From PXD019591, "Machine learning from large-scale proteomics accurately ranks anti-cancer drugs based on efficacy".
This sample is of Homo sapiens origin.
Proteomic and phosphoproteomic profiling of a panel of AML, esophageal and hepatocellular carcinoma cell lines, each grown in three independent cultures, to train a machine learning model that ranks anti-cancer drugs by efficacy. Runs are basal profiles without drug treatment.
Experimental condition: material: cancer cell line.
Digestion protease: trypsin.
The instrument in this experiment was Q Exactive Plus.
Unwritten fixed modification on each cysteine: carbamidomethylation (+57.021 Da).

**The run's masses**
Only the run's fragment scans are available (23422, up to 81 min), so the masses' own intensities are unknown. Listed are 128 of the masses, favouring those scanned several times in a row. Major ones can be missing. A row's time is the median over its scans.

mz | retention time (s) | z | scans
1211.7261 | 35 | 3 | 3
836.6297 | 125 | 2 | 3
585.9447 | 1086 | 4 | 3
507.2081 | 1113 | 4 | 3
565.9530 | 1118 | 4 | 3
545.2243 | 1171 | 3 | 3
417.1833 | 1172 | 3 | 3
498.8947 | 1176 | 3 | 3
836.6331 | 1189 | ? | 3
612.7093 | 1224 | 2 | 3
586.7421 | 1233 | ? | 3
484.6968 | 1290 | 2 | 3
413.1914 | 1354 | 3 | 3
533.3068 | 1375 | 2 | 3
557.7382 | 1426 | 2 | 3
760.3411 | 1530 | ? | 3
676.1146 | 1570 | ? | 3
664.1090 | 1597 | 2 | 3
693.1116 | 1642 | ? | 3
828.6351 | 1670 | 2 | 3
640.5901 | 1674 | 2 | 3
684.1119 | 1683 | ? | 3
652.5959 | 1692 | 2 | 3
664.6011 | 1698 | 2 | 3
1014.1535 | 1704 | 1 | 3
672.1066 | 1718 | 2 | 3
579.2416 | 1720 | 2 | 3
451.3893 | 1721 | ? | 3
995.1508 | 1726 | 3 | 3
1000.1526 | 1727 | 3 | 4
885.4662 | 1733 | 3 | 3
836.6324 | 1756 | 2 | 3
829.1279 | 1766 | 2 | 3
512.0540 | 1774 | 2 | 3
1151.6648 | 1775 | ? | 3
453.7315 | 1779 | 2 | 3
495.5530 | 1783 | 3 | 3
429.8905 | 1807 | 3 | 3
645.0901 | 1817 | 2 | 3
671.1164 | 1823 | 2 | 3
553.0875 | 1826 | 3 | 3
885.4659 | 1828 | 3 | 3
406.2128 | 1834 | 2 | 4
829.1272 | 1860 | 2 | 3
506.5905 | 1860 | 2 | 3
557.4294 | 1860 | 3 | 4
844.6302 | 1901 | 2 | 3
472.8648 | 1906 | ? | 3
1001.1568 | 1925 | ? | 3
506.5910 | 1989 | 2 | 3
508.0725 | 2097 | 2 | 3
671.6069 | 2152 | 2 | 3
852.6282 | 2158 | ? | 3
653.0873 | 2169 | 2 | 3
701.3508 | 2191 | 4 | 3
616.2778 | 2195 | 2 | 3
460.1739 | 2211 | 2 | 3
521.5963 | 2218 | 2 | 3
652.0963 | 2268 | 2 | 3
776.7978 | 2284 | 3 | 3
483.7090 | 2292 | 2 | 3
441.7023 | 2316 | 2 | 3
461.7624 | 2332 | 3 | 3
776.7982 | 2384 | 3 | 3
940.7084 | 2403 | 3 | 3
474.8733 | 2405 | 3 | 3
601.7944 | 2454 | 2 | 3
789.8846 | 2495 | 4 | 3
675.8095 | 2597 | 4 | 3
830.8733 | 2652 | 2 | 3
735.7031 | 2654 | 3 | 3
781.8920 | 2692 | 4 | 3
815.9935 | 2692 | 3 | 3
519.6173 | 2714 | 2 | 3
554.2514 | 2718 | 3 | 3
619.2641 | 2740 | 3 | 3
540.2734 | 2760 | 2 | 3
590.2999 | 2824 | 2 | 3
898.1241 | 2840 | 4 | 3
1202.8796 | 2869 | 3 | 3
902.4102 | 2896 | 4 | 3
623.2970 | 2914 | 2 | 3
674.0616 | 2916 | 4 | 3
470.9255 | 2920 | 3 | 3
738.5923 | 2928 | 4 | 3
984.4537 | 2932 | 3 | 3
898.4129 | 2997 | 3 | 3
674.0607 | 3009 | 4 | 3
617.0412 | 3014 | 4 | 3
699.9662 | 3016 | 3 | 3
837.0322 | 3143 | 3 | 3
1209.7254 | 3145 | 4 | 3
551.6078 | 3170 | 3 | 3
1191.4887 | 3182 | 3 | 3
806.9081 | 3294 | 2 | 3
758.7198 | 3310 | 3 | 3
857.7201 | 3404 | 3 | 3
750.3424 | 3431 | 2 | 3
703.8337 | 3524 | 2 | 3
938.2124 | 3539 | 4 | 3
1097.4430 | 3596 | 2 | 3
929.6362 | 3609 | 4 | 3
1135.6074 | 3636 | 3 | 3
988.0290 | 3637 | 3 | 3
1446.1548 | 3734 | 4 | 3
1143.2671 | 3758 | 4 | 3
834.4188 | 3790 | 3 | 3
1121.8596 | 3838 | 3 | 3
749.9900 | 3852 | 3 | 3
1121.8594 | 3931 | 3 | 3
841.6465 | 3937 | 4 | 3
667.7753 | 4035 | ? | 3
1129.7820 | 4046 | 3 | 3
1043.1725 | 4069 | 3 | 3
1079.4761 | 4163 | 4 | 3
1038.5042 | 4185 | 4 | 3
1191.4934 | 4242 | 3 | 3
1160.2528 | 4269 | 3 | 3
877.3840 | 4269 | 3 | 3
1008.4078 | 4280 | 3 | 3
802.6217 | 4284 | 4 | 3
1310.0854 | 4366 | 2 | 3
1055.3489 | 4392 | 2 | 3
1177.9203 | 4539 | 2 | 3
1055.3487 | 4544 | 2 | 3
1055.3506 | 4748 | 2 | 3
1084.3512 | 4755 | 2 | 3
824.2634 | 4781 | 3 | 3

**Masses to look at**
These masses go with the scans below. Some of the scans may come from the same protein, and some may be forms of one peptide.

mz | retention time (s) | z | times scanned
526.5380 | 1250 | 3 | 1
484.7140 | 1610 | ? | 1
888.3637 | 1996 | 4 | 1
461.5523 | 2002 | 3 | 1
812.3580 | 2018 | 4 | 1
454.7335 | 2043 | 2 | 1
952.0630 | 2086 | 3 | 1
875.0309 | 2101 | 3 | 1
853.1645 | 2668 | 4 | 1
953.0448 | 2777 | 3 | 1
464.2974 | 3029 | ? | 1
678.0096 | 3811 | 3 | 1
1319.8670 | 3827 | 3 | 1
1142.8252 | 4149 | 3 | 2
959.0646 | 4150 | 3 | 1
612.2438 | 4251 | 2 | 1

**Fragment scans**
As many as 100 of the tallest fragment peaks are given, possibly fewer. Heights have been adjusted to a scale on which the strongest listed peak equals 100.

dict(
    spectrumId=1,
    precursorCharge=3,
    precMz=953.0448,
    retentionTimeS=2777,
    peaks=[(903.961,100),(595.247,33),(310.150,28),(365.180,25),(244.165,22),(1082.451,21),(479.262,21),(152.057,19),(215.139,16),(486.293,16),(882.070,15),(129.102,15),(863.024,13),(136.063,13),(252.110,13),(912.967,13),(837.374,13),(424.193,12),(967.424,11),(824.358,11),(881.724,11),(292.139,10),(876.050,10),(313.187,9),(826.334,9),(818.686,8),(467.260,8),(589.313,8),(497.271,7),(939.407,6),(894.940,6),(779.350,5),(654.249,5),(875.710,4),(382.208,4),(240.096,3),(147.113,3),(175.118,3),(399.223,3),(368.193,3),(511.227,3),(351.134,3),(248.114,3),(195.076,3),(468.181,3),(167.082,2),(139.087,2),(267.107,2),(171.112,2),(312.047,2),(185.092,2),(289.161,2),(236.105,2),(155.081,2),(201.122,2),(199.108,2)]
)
Explained peaks: 147.113 is y1 | 244.165 is y2 | 595.247 is y5 | 837.374 is y7 | 310.150 is b3 | 424.193 is b4 | 511.227 is b5 | 826.334 is b8 | 939.407 is b9 | 129.102 is y1-H2O | 313.187 is y3-H3PO4 | 497.271 is y5-H3PO4 | 967.424 is y16-H3PO4++ | 155.081 is b2-H2O | 292.139 is b3-H2O | 468.181 is internal HNSE
Candidates, best first:
#1 TAHNSEADLEES(+79.97)FNEHELEPSS(+79.97)PK, 85%

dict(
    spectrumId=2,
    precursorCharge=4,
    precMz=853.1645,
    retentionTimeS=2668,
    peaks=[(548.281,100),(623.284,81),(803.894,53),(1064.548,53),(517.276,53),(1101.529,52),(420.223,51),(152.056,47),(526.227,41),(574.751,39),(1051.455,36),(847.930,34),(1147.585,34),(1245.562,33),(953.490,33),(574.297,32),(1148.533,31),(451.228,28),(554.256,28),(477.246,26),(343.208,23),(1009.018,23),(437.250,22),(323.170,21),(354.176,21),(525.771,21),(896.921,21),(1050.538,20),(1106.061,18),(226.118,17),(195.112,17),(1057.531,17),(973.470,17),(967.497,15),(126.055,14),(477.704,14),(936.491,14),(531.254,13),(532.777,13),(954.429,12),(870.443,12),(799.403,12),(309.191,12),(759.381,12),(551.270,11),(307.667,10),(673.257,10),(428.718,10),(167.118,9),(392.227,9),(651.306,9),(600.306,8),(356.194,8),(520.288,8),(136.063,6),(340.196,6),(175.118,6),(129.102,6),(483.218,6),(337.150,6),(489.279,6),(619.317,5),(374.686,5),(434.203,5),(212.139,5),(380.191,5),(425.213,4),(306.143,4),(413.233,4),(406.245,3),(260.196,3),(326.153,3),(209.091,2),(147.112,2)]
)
Explained peaks: 175.118 is y1 | 343.208 is y3 | 477.704 is y8++ | 1051.455 is y9 | 526.227 is y9++ | 1245.562 is y11 | 623.284 is y11++ | 896.921 is y16++ | 425.213 is b4 | 759.381 is y7-H3PO4 | 380.191 is y7-H3PO4++ | 428.718 is y8-H3PO4++ | 477.246 is y9-H3PO4++ | 1050.538 is y10-H3PO4 | 525.771 is y10-H3PO4++ | 1147.585 is y11-H3PO4 | 574.297 is y11-H3PO4++ | 799.403 is y15-H3PO4++ | 847.930 is y16-H3PO4++ | 1009.018 is y19-H3PO4++ | 1057.531 is y20-H3PO4++ | 1106.061 is y21-H3PO4++ | 167.118 is internal PP-CO | 195.112 is internal PP | 226.118 is internal PQ | 323.170 is internal QPP | 354.176 is internal PQQ | 420.223 is internal QPPP | 451.228 is internal QQPP | 517.276 is internal PPPPQ | 548.281 is internal PPPQQ
Candidates, best first:
#1 APQQQPPPQQPPPPQPPPQQPPPPPSYS(+79.97)PAR with an M+1 precursor, 80%
#2 APQQQPPPQQPPPPQPPPQQPPPPPS(+79.97)YSPAR with an M+1 precursor, 10%
These differ only in where the modification sits.

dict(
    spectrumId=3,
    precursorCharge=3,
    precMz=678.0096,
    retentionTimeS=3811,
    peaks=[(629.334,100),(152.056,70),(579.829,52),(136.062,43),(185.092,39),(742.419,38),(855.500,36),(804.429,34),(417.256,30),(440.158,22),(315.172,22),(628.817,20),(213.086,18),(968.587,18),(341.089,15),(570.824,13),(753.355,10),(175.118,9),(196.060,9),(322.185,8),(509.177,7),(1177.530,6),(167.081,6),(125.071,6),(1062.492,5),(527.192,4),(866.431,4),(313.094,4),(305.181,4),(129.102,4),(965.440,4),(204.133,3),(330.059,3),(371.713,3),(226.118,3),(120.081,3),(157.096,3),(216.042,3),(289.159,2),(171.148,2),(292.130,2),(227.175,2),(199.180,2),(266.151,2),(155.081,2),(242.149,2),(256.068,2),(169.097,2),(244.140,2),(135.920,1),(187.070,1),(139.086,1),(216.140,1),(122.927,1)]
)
Explained peaks: 175.118 is y1 | 289.159 is y2 | 417.256 is y3 | 629.334 is y5 | 315.172 is y5++ | 742.419 is y6 | 371.713 is y6++ | 855.500 is y7 | 968.587 is y8 | 804.429 is y13++ | 213.086 is b2 | 292.130 is b3-H2O | 185.092 is a2 | 199.180 is internal LL-CO | 227.175 is internal LL | 313.094 is internal PY(+79.97)-CO | 341.089 is internal PY(+79.97) | 440.158 is internal PY(+79.97)V | 527.192 is internal PY(+79.97)VS | 753.355 is internal PY(+79.97)VSLL | 216.042 is imm(Y(ph))
Candidates, best first:
#1 DPPDPY(+79.97)VSLLLLPDKNR, 65%
#2 DPPDPYVS(+79.97)LLLLPDKNR, 30%
These differ only in where the modification sits.

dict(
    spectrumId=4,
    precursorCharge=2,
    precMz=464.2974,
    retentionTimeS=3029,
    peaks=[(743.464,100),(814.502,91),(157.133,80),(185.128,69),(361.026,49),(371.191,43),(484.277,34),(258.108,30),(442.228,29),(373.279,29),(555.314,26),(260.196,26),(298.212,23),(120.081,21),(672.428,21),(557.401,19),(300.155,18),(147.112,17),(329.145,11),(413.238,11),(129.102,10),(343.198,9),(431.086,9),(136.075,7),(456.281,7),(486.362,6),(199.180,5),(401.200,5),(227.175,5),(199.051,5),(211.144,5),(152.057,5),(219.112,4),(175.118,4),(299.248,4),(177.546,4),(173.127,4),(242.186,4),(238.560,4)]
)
Explained peaks: 147.112 is y1 | 260.196 is y2 | 373.279 is y3 | 486.362 is y4 | 258.108 is b2 | 329.145 is b3 | 442.228 is b4 | 555.314 is b5 | 129.102 is y1-H2O | 242.186 is y2-H2O | 298.212 is internal ALI
Candidates, best first:
#1 QEALILIK, 99%

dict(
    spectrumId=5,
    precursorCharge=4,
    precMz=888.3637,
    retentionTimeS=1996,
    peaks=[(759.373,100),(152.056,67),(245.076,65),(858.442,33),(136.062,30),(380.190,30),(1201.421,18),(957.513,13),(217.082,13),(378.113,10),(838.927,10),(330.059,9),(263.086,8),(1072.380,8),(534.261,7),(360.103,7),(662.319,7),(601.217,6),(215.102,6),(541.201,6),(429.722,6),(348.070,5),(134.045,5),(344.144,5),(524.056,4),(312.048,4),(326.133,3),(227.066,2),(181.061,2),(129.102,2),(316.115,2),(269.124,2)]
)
Explained peaks: none
Candidates, best first: no reliable match

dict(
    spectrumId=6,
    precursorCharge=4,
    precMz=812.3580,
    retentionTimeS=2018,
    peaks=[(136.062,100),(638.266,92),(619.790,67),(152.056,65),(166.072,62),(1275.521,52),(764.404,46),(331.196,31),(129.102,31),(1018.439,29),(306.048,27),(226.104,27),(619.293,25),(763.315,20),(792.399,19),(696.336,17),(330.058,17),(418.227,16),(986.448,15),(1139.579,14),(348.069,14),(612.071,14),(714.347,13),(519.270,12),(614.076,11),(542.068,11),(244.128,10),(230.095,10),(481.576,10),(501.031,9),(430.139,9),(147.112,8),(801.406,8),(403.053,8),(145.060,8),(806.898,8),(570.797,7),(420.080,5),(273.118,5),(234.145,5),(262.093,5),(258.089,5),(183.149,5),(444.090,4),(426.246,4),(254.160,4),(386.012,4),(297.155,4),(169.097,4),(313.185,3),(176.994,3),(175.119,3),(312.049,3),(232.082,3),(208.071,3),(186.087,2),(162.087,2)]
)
Explained peaks: 147.112 is y1 | 234.145 is y2 | 331.196 is y3 | 418.227 is y4 | 1018.439 is y10 | 1275.521 is y12 | 638.266 is y12++ | 244.128 is b2 | 986.448 is b19++ | 129.102 is y1-H2O | 162.087 is b3-H2O++ | 696.336 is b14-H3PO4++ | 801.406 is b16-H3PO4++ | 313.185 is a3 | 273.118 is internal SGQ | 430.139 is internal PCGD
Candidates, best first:
#1 KDPAFGGKHEAPSS(+79.97)PISGQPCGDDQNASPSK, 70%
#2 KDPAFGGKHEAPS(+79.97)SPISGQPCGDDQNASPSK, 20%
These differ only in where the modification sits.

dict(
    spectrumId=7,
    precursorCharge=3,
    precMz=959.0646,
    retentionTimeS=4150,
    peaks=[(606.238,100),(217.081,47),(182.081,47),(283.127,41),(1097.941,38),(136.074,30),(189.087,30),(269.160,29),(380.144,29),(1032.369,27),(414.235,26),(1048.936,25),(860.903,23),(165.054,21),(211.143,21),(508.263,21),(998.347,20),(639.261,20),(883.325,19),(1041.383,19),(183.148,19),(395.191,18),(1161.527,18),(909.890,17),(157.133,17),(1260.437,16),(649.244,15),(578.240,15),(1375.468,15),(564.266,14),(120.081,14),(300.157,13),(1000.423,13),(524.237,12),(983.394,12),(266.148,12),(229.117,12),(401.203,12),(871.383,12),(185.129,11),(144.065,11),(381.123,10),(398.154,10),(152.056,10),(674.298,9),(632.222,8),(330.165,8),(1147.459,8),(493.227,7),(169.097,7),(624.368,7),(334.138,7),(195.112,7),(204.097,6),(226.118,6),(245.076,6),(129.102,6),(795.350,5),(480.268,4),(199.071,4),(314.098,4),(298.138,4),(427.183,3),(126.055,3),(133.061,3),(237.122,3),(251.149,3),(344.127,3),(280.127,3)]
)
Explained peaks: 182.081 is y1 | 283.127 is y2 | 398.154 is y3 | 381.123 is b3 | 606.238 is b5 | 871.383 is b8 | 1000.423 is b9 | 1041.383 is b18++ | 1147.459 is b20++ | 380.144 is y3-H2O | 493.227 is y4-H2O | 564.266 is y5-H2O | 508.263 is b5-H3PO4 | 983.394 is b9-NH3 | 1032.369 is b18-H2O++ | 1048.936 is b19-H3PO4++ | 578.240 is a5 | 157.133 is internal AI-CO | 169.097 is internal PA | 185.129 is internal AI | 189.087 is internal DT-CO | 195.112 is internal PP | 199.071 is internal DT-H2O | 217.081 is internal DT | 226.118 is internal PQ | 229.117 is internal ID | 245.076 is internal ED | 266.148 is internal PPA | 280.127 is internal PAE-H2O | 298.138 is internal PAE | 300.157 is internal AID | 330.165 is internal DTL | 395.191 is internal PPAE | 401.203 is internal AIDT | 427.183 is internal PAEE | 524.237 is internal PPAEE | 639.261 is internal PPAEED | 120.081 is imm(F) | 136.074 is imm(Y)
Candidates, best first:
#1 GRS(+79.97)PQPPAEEDEDDFDDTLVAIDTY, 90%

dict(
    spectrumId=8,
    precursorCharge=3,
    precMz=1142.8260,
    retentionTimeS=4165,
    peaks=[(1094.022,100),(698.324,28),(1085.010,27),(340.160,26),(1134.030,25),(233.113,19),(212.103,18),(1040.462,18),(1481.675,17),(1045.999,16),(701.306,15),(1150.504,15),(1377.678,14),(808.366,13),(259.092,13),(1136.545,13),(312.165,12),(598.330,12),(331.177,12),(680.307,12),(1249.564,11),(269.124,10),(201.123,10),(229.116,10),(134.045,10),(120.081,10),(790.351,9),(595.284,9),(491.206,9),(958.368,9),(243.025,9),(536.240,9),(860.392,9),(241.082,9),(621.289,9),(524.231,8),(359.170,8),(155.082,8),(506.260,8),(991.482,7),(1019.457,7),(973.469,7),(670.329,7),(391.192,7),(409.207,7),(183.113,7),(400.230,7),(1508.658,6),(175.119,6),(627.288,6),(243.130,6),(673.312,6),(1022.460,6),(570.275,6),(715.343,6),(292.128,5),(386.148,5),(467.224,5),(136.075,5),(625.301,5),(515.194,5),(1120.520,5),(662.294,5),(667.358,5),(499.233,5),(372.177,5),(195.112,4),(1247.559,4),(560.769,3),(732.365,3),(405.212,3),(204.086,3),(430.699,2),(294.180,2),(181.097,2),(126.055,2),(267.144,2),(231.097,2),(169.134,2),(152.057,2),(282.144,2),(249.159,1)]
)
Explained peaks: 134.045 is y1 | 233.113 is y2 | 491.206 is y4 | 405.212 is b3 | 808.366 is b8 | 1019.457 is b11 | 1150.504 is b12 | 1247.559 is b13 | 1508.658 is b16 | 1481.675 is y16-H3PO4 | 790.351 is b8-H2O | 249.159 is a2 | 120.081 is imm(F) | 136.075 is imm(Y)
Candidates, best first:
#1 LYQSAGGMPGGMPGGFPGGGAPPSGGASS(+79.97)GPTIEEVD, 35%
#2 LYQSAGGMPGGMPGGFPGGGAPPSGGAS(+79.97)SGPTIEEVD, 25%
#3 LYQSAGGMPGGMPGGFPGGGAPPSGGASSGPT(+79.97)IEEVD, 20%
#4 LYQSAGGMPGGMPGGFPGGGAPPS(+79.97)GGASSGPTIEEVD, 10%
These differ only in where the modification sits.

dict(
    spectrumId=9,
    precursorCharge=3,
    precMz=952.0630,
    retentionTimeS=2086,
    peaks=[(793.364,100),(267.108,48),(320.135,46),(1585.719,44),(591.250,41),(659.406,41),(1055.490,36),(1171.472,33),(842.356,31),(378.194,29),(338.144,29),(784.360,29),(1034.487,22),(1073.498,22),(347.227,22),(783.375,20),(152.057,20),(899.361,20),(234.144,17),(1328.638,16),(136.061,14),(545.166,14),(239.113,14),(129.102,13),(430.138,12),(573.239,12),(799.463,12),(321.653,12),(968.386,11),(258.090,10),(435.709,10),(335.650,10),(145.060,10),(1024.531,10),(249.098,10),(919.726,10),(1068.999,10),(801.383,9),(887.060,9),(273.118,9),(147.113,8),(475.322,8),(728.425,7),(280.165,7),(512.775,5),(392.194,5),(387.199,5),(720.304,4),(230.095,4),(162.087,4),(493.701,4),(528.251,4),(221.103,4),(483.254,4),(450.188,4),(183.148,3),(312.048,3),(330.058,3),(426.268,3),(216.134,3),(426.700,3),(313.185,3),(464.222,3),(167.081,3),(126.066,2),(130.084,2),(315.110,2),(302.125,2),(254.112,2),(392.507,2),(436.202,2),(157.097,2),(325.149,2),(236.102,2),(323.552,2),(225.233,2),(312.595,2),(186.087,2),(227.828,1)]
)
Explained peaks: 147.113 is y1 | 234.144 is y2 | 347.227 is y3 | 475.322 is y4 | 659.406 is y6 | 842.356 is y15++ | 267.108 is b2 | 338.144 is b3 | 899.361 is b8 | 450.188 is b8++ | 493.701 is b9++ | 1171.472 is b11 | 129.102 is y1-H2O | 130.084 is y1-NH3 | 216.134 is y2-H2O | 728.425 is y7-H3PO4 | 799.463 is y8-H3PO4 | 1328.638 is y13-H3PO4 | 1585.719 is y15-H3PO4 | 793.364 is y15-H3PO4++ | 1034.487 is y20-H3PO4++ | 249.098 is b2-H2O | 320.135 is b3-H2O | 591.250 is b6-H3PO4 | 801.383 is b8-H3PO4 | 968.386 is b9-H2O | 1073.498 is b11-H3PO4 | 239.113 is a2 | 145.060 is internal SG | 186.087 is internal GQ | 230.095 is internal PC-CO | 258.090 is internal PC | 273.118 is internal SGQ | 313.185 is internal PSK | 315.110 is internal PCG | 426.268 is internal PSKL | 430.138 is internal PCGD | 483.254 is internal PISGQ | 545.166 is internal PCGDD
Candidates, best first:
#1 HEAPSS(+79.97)PISGQPCGDDQNAS(+79.97)PSKLSK, 75%
#2 HEAPS(+79.97)SPISGQPCGDDQNAS(+79.97)PSKLSK, 20%
These differ only in where the modification sits.

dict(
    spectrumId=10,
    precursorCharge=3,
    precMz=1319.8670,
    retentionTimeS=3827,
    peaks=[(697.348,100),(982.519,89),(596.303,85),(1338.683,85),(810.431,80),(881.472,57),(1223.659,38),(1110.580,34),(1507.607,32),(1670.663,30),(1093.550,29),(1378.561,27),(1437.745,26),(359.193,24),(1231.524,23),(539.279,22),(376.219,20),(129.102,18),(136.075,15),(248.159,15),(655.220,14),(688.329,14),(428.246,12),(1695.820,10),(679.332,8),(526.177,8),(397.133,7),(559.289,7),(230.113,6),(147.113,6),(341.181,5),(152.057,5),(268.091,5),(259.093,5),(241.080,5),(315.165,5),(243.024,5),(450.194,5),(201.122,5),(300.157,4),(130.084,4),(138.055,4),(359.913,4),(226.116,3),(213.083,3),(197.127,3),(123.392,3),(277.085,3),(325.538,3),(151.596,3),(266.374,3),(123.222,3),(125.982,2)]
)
Explained peaks: 147.113 is y1 | 248.159 is y2 | 376.219 is y3 | 539.279 is y4 | 596.303 is y5 | 697.348 is y6 | 810.431 is y7 | 881.472 is y8 | 982.519 is y9 | 1110.580 is y10 | 1223.659 is y11 | 1338.683 is y12 | 1437.745 is y13 | 1695.820 is y15 | 315.165 is b3 | 428.246 is b4 | 559.289 is b5 | 688.329 is b6 | 1231.524 is b11 | 1378.561 is b12 | 1507.607 is b13 | 1670.663 is b14 | 129.102 is y1-H2O | 130.084 is y1-NH3 | 359.193 is y3-NH3 | 679.332 is y6-H2O | 1093.550 is y10-NH3 | 450.194 is b8-H2O++ | 230.113 is internal QT | 241.080 is internal EE-H2O | 259.093 is internal EE | 277.085 is internal M(+15.99)E | 300.157 is internal GEL | 136.075 is imm(Y)
Candidates, best first:
#1 KGELMENDQDAM(+15.99)EYS(+79.97)S(+79.97)EEEEVDLQTALTGYQTK, 85%
#2 KGELMENDQDAM(+15.99)EY(+79.97)SS(+79.97)EEEEVDLQTALTGYQTK, 5%
#3 KGELMENDQDAM(+15.99)EY(+79.97)S(+79.97)SEEEEVDLQTALTGYQTK, 5%
These differ only in where the modification sits.

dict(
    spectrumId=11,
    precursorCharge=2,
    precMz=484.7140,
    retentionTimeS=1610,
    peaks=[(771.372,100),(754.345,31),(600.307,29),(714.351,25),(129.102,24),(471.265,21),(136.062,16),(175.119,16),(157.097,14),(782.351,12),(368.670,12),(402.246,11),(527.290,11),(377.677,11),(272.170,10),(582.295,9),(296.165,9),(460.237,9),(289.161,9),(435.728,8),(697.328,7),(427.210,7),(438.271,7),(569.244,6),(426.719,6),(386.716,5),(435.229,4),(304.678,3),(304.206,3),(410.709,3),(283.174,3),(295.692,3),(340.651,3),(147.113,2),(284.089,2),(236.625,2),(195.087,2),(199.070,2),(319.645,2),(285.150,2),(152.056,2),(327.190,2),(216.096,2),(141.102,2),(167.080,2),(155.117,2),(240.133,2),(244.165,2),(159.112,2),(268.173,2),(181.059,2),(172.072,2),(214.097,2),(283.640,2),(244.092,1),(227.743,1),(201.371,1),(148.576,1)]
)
Explained peaks: 175.119 is y1 | 289.161 is y2 | 402.246 is y3 | 569.244 is y4 | 157.097 is b2 | 471.265 is y4-H3PO4 | 600.307 is y5-H3PO4 | 714.351 is y6-H3PO4 | 771.372 is y7-H3PO4 | 129.102 is a2 | 435.728 is precursor-H3PO4++ | 172.072 is internal GN | 216.096 is internal NE-CO | 244.092 is internal NE
Candidates, best first:
#1 VGNES(+79.97)LNR, 99%

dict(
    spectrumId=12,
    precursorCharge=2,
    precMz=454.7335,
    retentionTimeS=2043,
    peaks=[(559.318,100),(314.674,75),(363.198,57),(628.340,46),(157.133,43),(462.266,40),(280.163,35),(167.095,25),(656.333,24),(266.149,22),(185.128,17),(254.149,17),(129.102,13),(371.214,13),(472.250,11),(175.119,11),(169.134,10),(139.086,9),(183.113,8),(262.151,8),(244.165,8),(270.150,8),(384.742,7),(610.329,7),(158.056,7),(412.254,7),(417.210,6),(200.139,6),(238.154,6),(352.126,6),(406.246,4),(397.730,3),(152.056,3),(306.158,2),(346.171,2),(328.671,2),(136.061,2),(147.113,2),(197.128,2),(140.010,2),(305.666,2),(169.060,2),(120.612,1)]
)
Explained peaks: none
Candidates, best first: no confident match

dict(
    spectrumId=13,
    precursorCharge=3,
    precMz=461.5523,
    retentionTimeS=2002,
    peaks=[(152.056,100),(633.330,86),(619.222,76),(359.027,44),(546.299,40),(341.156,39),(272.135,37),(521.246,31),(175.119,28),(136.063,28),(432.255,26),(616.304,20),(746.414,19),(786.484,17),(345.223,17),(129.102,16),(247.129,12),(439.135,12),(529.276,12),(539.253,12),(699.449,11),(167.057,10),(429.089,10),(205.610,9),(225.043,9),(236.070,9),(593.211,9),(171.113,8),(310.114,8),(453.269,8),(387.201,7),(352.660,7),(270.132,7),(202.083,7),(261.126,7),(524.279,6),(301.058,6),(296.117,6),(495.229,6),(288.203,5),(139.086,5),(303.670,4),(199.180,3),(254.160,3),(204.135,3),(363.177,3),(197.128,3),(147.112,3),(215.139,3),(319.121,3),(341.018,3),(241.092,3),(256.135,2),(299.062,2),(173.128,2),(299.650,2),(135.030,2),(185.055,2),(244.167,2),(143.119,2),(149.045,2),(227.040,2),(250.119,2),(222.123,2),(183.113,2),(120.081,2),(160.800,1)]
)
Explained peaks: 175.119 is y1 | 288.203 is y2 | 345.223 is y3 | 432.255 is y4 | 546.299 is y5 | 633.330 is y6 | 746.414 is y7 | 272.135 is b2 | 439.135 is b3 | 319.121 is b5++ | 529.276 is y5-NH3 | 616.304 is y6-NH3 | 341.156 is b3-H3PO4 | 539.253 is b5-H3PO4 | 619.222 is b5-H2O | 270.132 is b5-H3PO4++ | 310.114 is b5-H2O++ | 143.119 is internal GI-CO | 171.113 is internal GI | 197.128 is internal TL-H2O | 202.083 is internal SN | 215.139 is internal TL
Candidates, best first:
#1 RDS(+79.97)PTLSNSGIR, 99%

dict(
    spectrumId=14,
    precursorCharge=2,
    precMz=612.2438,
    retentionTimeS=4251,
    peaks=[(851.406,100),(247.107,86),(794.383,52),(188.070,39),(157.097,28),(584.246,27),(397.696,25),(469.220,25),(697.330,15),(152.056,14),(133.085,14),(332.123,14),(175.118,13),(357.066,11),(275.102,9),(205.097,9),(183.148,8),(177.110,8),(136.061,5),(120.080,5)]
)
Explained peaks: 175.118 is y1 | 469.220 is y3 | 584.246 is y4 | 697.330 is y5 | 794.383 is y6 | 397.696 is y6++ | 851.406 is y7 | 275.102 is b2-H3PO4 | 332.123 is b3-H3PO4
Candidates, best first:
#1 (+42.01)-S(+79.97)YGPLDMYR, 99%

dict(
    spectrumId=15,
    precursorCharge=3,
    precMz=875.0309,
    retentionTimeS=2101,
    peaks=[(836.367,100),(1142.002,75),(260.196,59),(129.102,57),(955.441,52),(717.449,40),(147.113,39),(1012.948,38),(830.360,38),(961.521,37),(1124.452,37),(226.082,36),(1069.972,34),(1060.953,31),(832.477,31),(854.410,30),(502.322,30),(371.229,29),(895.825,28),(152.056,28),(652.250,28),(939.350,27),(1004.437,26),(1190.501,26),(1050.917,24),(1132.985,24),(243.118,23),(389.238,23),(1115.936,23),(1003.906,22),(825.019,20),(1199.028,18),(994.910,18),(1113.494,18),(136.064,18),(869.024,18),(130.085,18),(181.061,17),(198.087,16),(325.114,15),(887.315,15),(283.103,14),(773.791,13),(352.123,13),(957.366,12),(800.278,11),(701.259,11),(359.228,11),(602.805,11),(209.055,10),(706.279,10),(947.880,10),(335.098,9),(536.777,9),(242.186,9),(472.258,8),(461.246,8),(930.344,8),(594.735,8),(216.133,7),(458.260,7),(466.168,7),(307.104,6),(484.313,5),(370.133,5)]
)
Explained peaks: 147.113 is y1 | 260.196 is y2 | 389.238 is y3 | 502.322 is y4 | 717.449 is y6 | 359.228 is y6++ | 832.477 is y7 | 961.521 is y8 | 602.805 is y10++ | 1004.437 is y16++ | 129.102 is y1-H2O | 130.085 is y1-NH3 | 242.186 is y2-H2O | 371.229 is y3-H2O | 484.313 is y4-H2O | 472.258 is y8-H2O++ | 536.777 is y9-H2O++ | 854.410 is y14-H3PO4++ | 955.441 is y16-H3PO4++ | 1012.948 is y17-H3PO4++ | 1069.972 is y18-H3PO4++ | 1113.494 is y19-H3PO4++ | 1142.002 is y20-H3PO4++ | 1199.028 is y21-H3PO4++ | 226.082 is b2-NH3 | 283.103 is b3-NH3 | 370.133 is b4-NH3 | 800.278 is b8-H2O | 957.366 is b9-NH3 | 869.024 is precursor-H2O+++ | 216.133 is internal SK | 458.260 is internal SKIE
Candidates, best first:
#1 QNGSNDSDRYS(+79.97)DNEEDSKIELK, 95%

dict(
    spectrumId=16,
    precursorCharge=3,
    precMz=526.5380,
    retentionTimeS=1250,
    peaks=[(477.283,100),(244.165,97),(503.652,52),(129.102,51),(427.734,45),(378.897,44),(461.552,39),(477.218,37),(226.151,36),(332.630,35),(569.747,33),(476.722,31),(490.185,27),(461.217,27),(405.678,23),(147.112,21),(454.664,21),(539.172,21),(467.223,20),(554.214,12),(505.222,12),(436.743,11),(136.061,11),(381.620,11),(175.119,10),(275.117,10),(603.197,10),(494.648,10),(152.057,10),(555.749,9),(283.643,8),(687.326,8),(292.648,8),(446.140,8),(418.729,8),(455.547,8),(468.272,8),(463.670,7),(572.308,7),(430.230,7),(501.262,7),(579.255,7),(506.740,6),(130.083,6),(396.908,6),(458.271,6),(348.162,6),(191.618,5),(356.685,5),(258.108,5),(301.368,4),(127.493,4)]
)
Explained peaks: 147.112 is y1 | 244.165 is y2 | 430.230 is y4 | 501.262 is y5 | 572.308 is y6 | 687.326 is y7 | 381.620 is b5++ | 446.140 is b6++ | 503.652 is b7++ | 539.172 is b8++ | 603.197 is b10++ | 129.102 is y1-H2O | 191.618 is b3-H3PO4++ | 275.117 is b4-H3PO4++ | 332.630 is b5-H3PO4++ | 454.664 is b7-H3PO4++ | 494.648 is b7-H2O++ | 490.185 is b8-H3PO4++ | 554.214 is b10-H3PO4++ | 258.108 is internal DAA
Candidates, best first:
#1 RRS(+79.97)S(+79.97)DEDAAGEPK, 99%

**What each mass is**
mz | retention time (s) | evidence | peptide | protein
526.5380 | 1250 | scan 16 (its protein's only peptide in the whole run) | RRS(+79.97)S(+79.97)DEDAAGEPK | POLR3C (rests on one peptide)
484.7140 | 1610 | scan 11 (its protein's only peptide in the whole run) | VGNES(+79.97)LNR | POLR1E (rests on one peptide)
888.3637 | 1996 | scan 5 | unlabelled | -
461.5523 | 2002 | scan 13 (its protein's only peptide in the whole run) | RDS(+79.97)PTLSNSGIR | ATP13A1 (rests on one peptide)
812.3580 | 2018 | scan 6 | KDPAFGGKHEAPSS(+79.97)PISGQPCGDDQNASPSK (site uncertain) | NCOR1
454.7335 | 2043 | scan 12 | unlabelled | -
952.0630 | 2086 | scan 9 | HEAPSS(+79.97)PISGQPCGDDQNAS(+79.97)PSKLSK (site uncertain) | NCOR1
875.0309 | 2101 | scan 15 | QNGSNDSDRYS(+79.97)DNEEDSKIELK | TMPO
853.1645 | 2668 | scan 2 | APQQQPPPQQPPPPQPPPQQPPPPPSYS(+79.97)PAR with an M+1 precursor (site uncertain) | HNRNPUL1
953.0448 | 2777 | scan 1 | TAHNSEADLEES(+79.97)FNEHELEPSS(+79.97)PK | PHF6
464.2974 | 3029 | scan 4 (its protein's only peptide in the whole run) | QEALILIK | SHROOM4 (rests on one peptide)
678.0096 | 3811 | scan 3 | DPPDPY(+79.97)VSLLLLPDKNR (site uncertain) | ESYT1
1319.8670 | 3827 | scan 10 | KGELMENDQDAM(+15.99)EYS(+79.97)S(+79.97)EEEEVDLQTALTGYQTK (site uncertain) | DDX46
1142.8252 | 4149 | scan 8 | LYQSAGGMPGGMPGGFPGGGAPPSGGASS(+79.97)GPTIEEVD (site uncertain) | HSPA8
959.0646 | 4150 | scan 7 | GRS(+79.97)PQPPAEEDEDDFDDTLVAIDTY | HNRNPUL1
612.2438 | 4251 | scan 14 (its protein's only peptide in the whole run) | (+42.01)-S(+79.97)YGPLDMYR | STX12 (rests on one peptide)

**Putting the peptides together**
- Scans 2 and 7: 2 peptides of Heterogeneous nuclear ribonucleoprotein U-like protein 1 (HNRNPUL1, Q9BUJ2). These scans cover residues 192-216 and 691-721 of its 856 residues.
- Scans 6 and 9: 2 peptides of Nuclear receptor corepressor 1 (NCOR1, O75376). These scans cover residues 145-178 of its 2440 residues.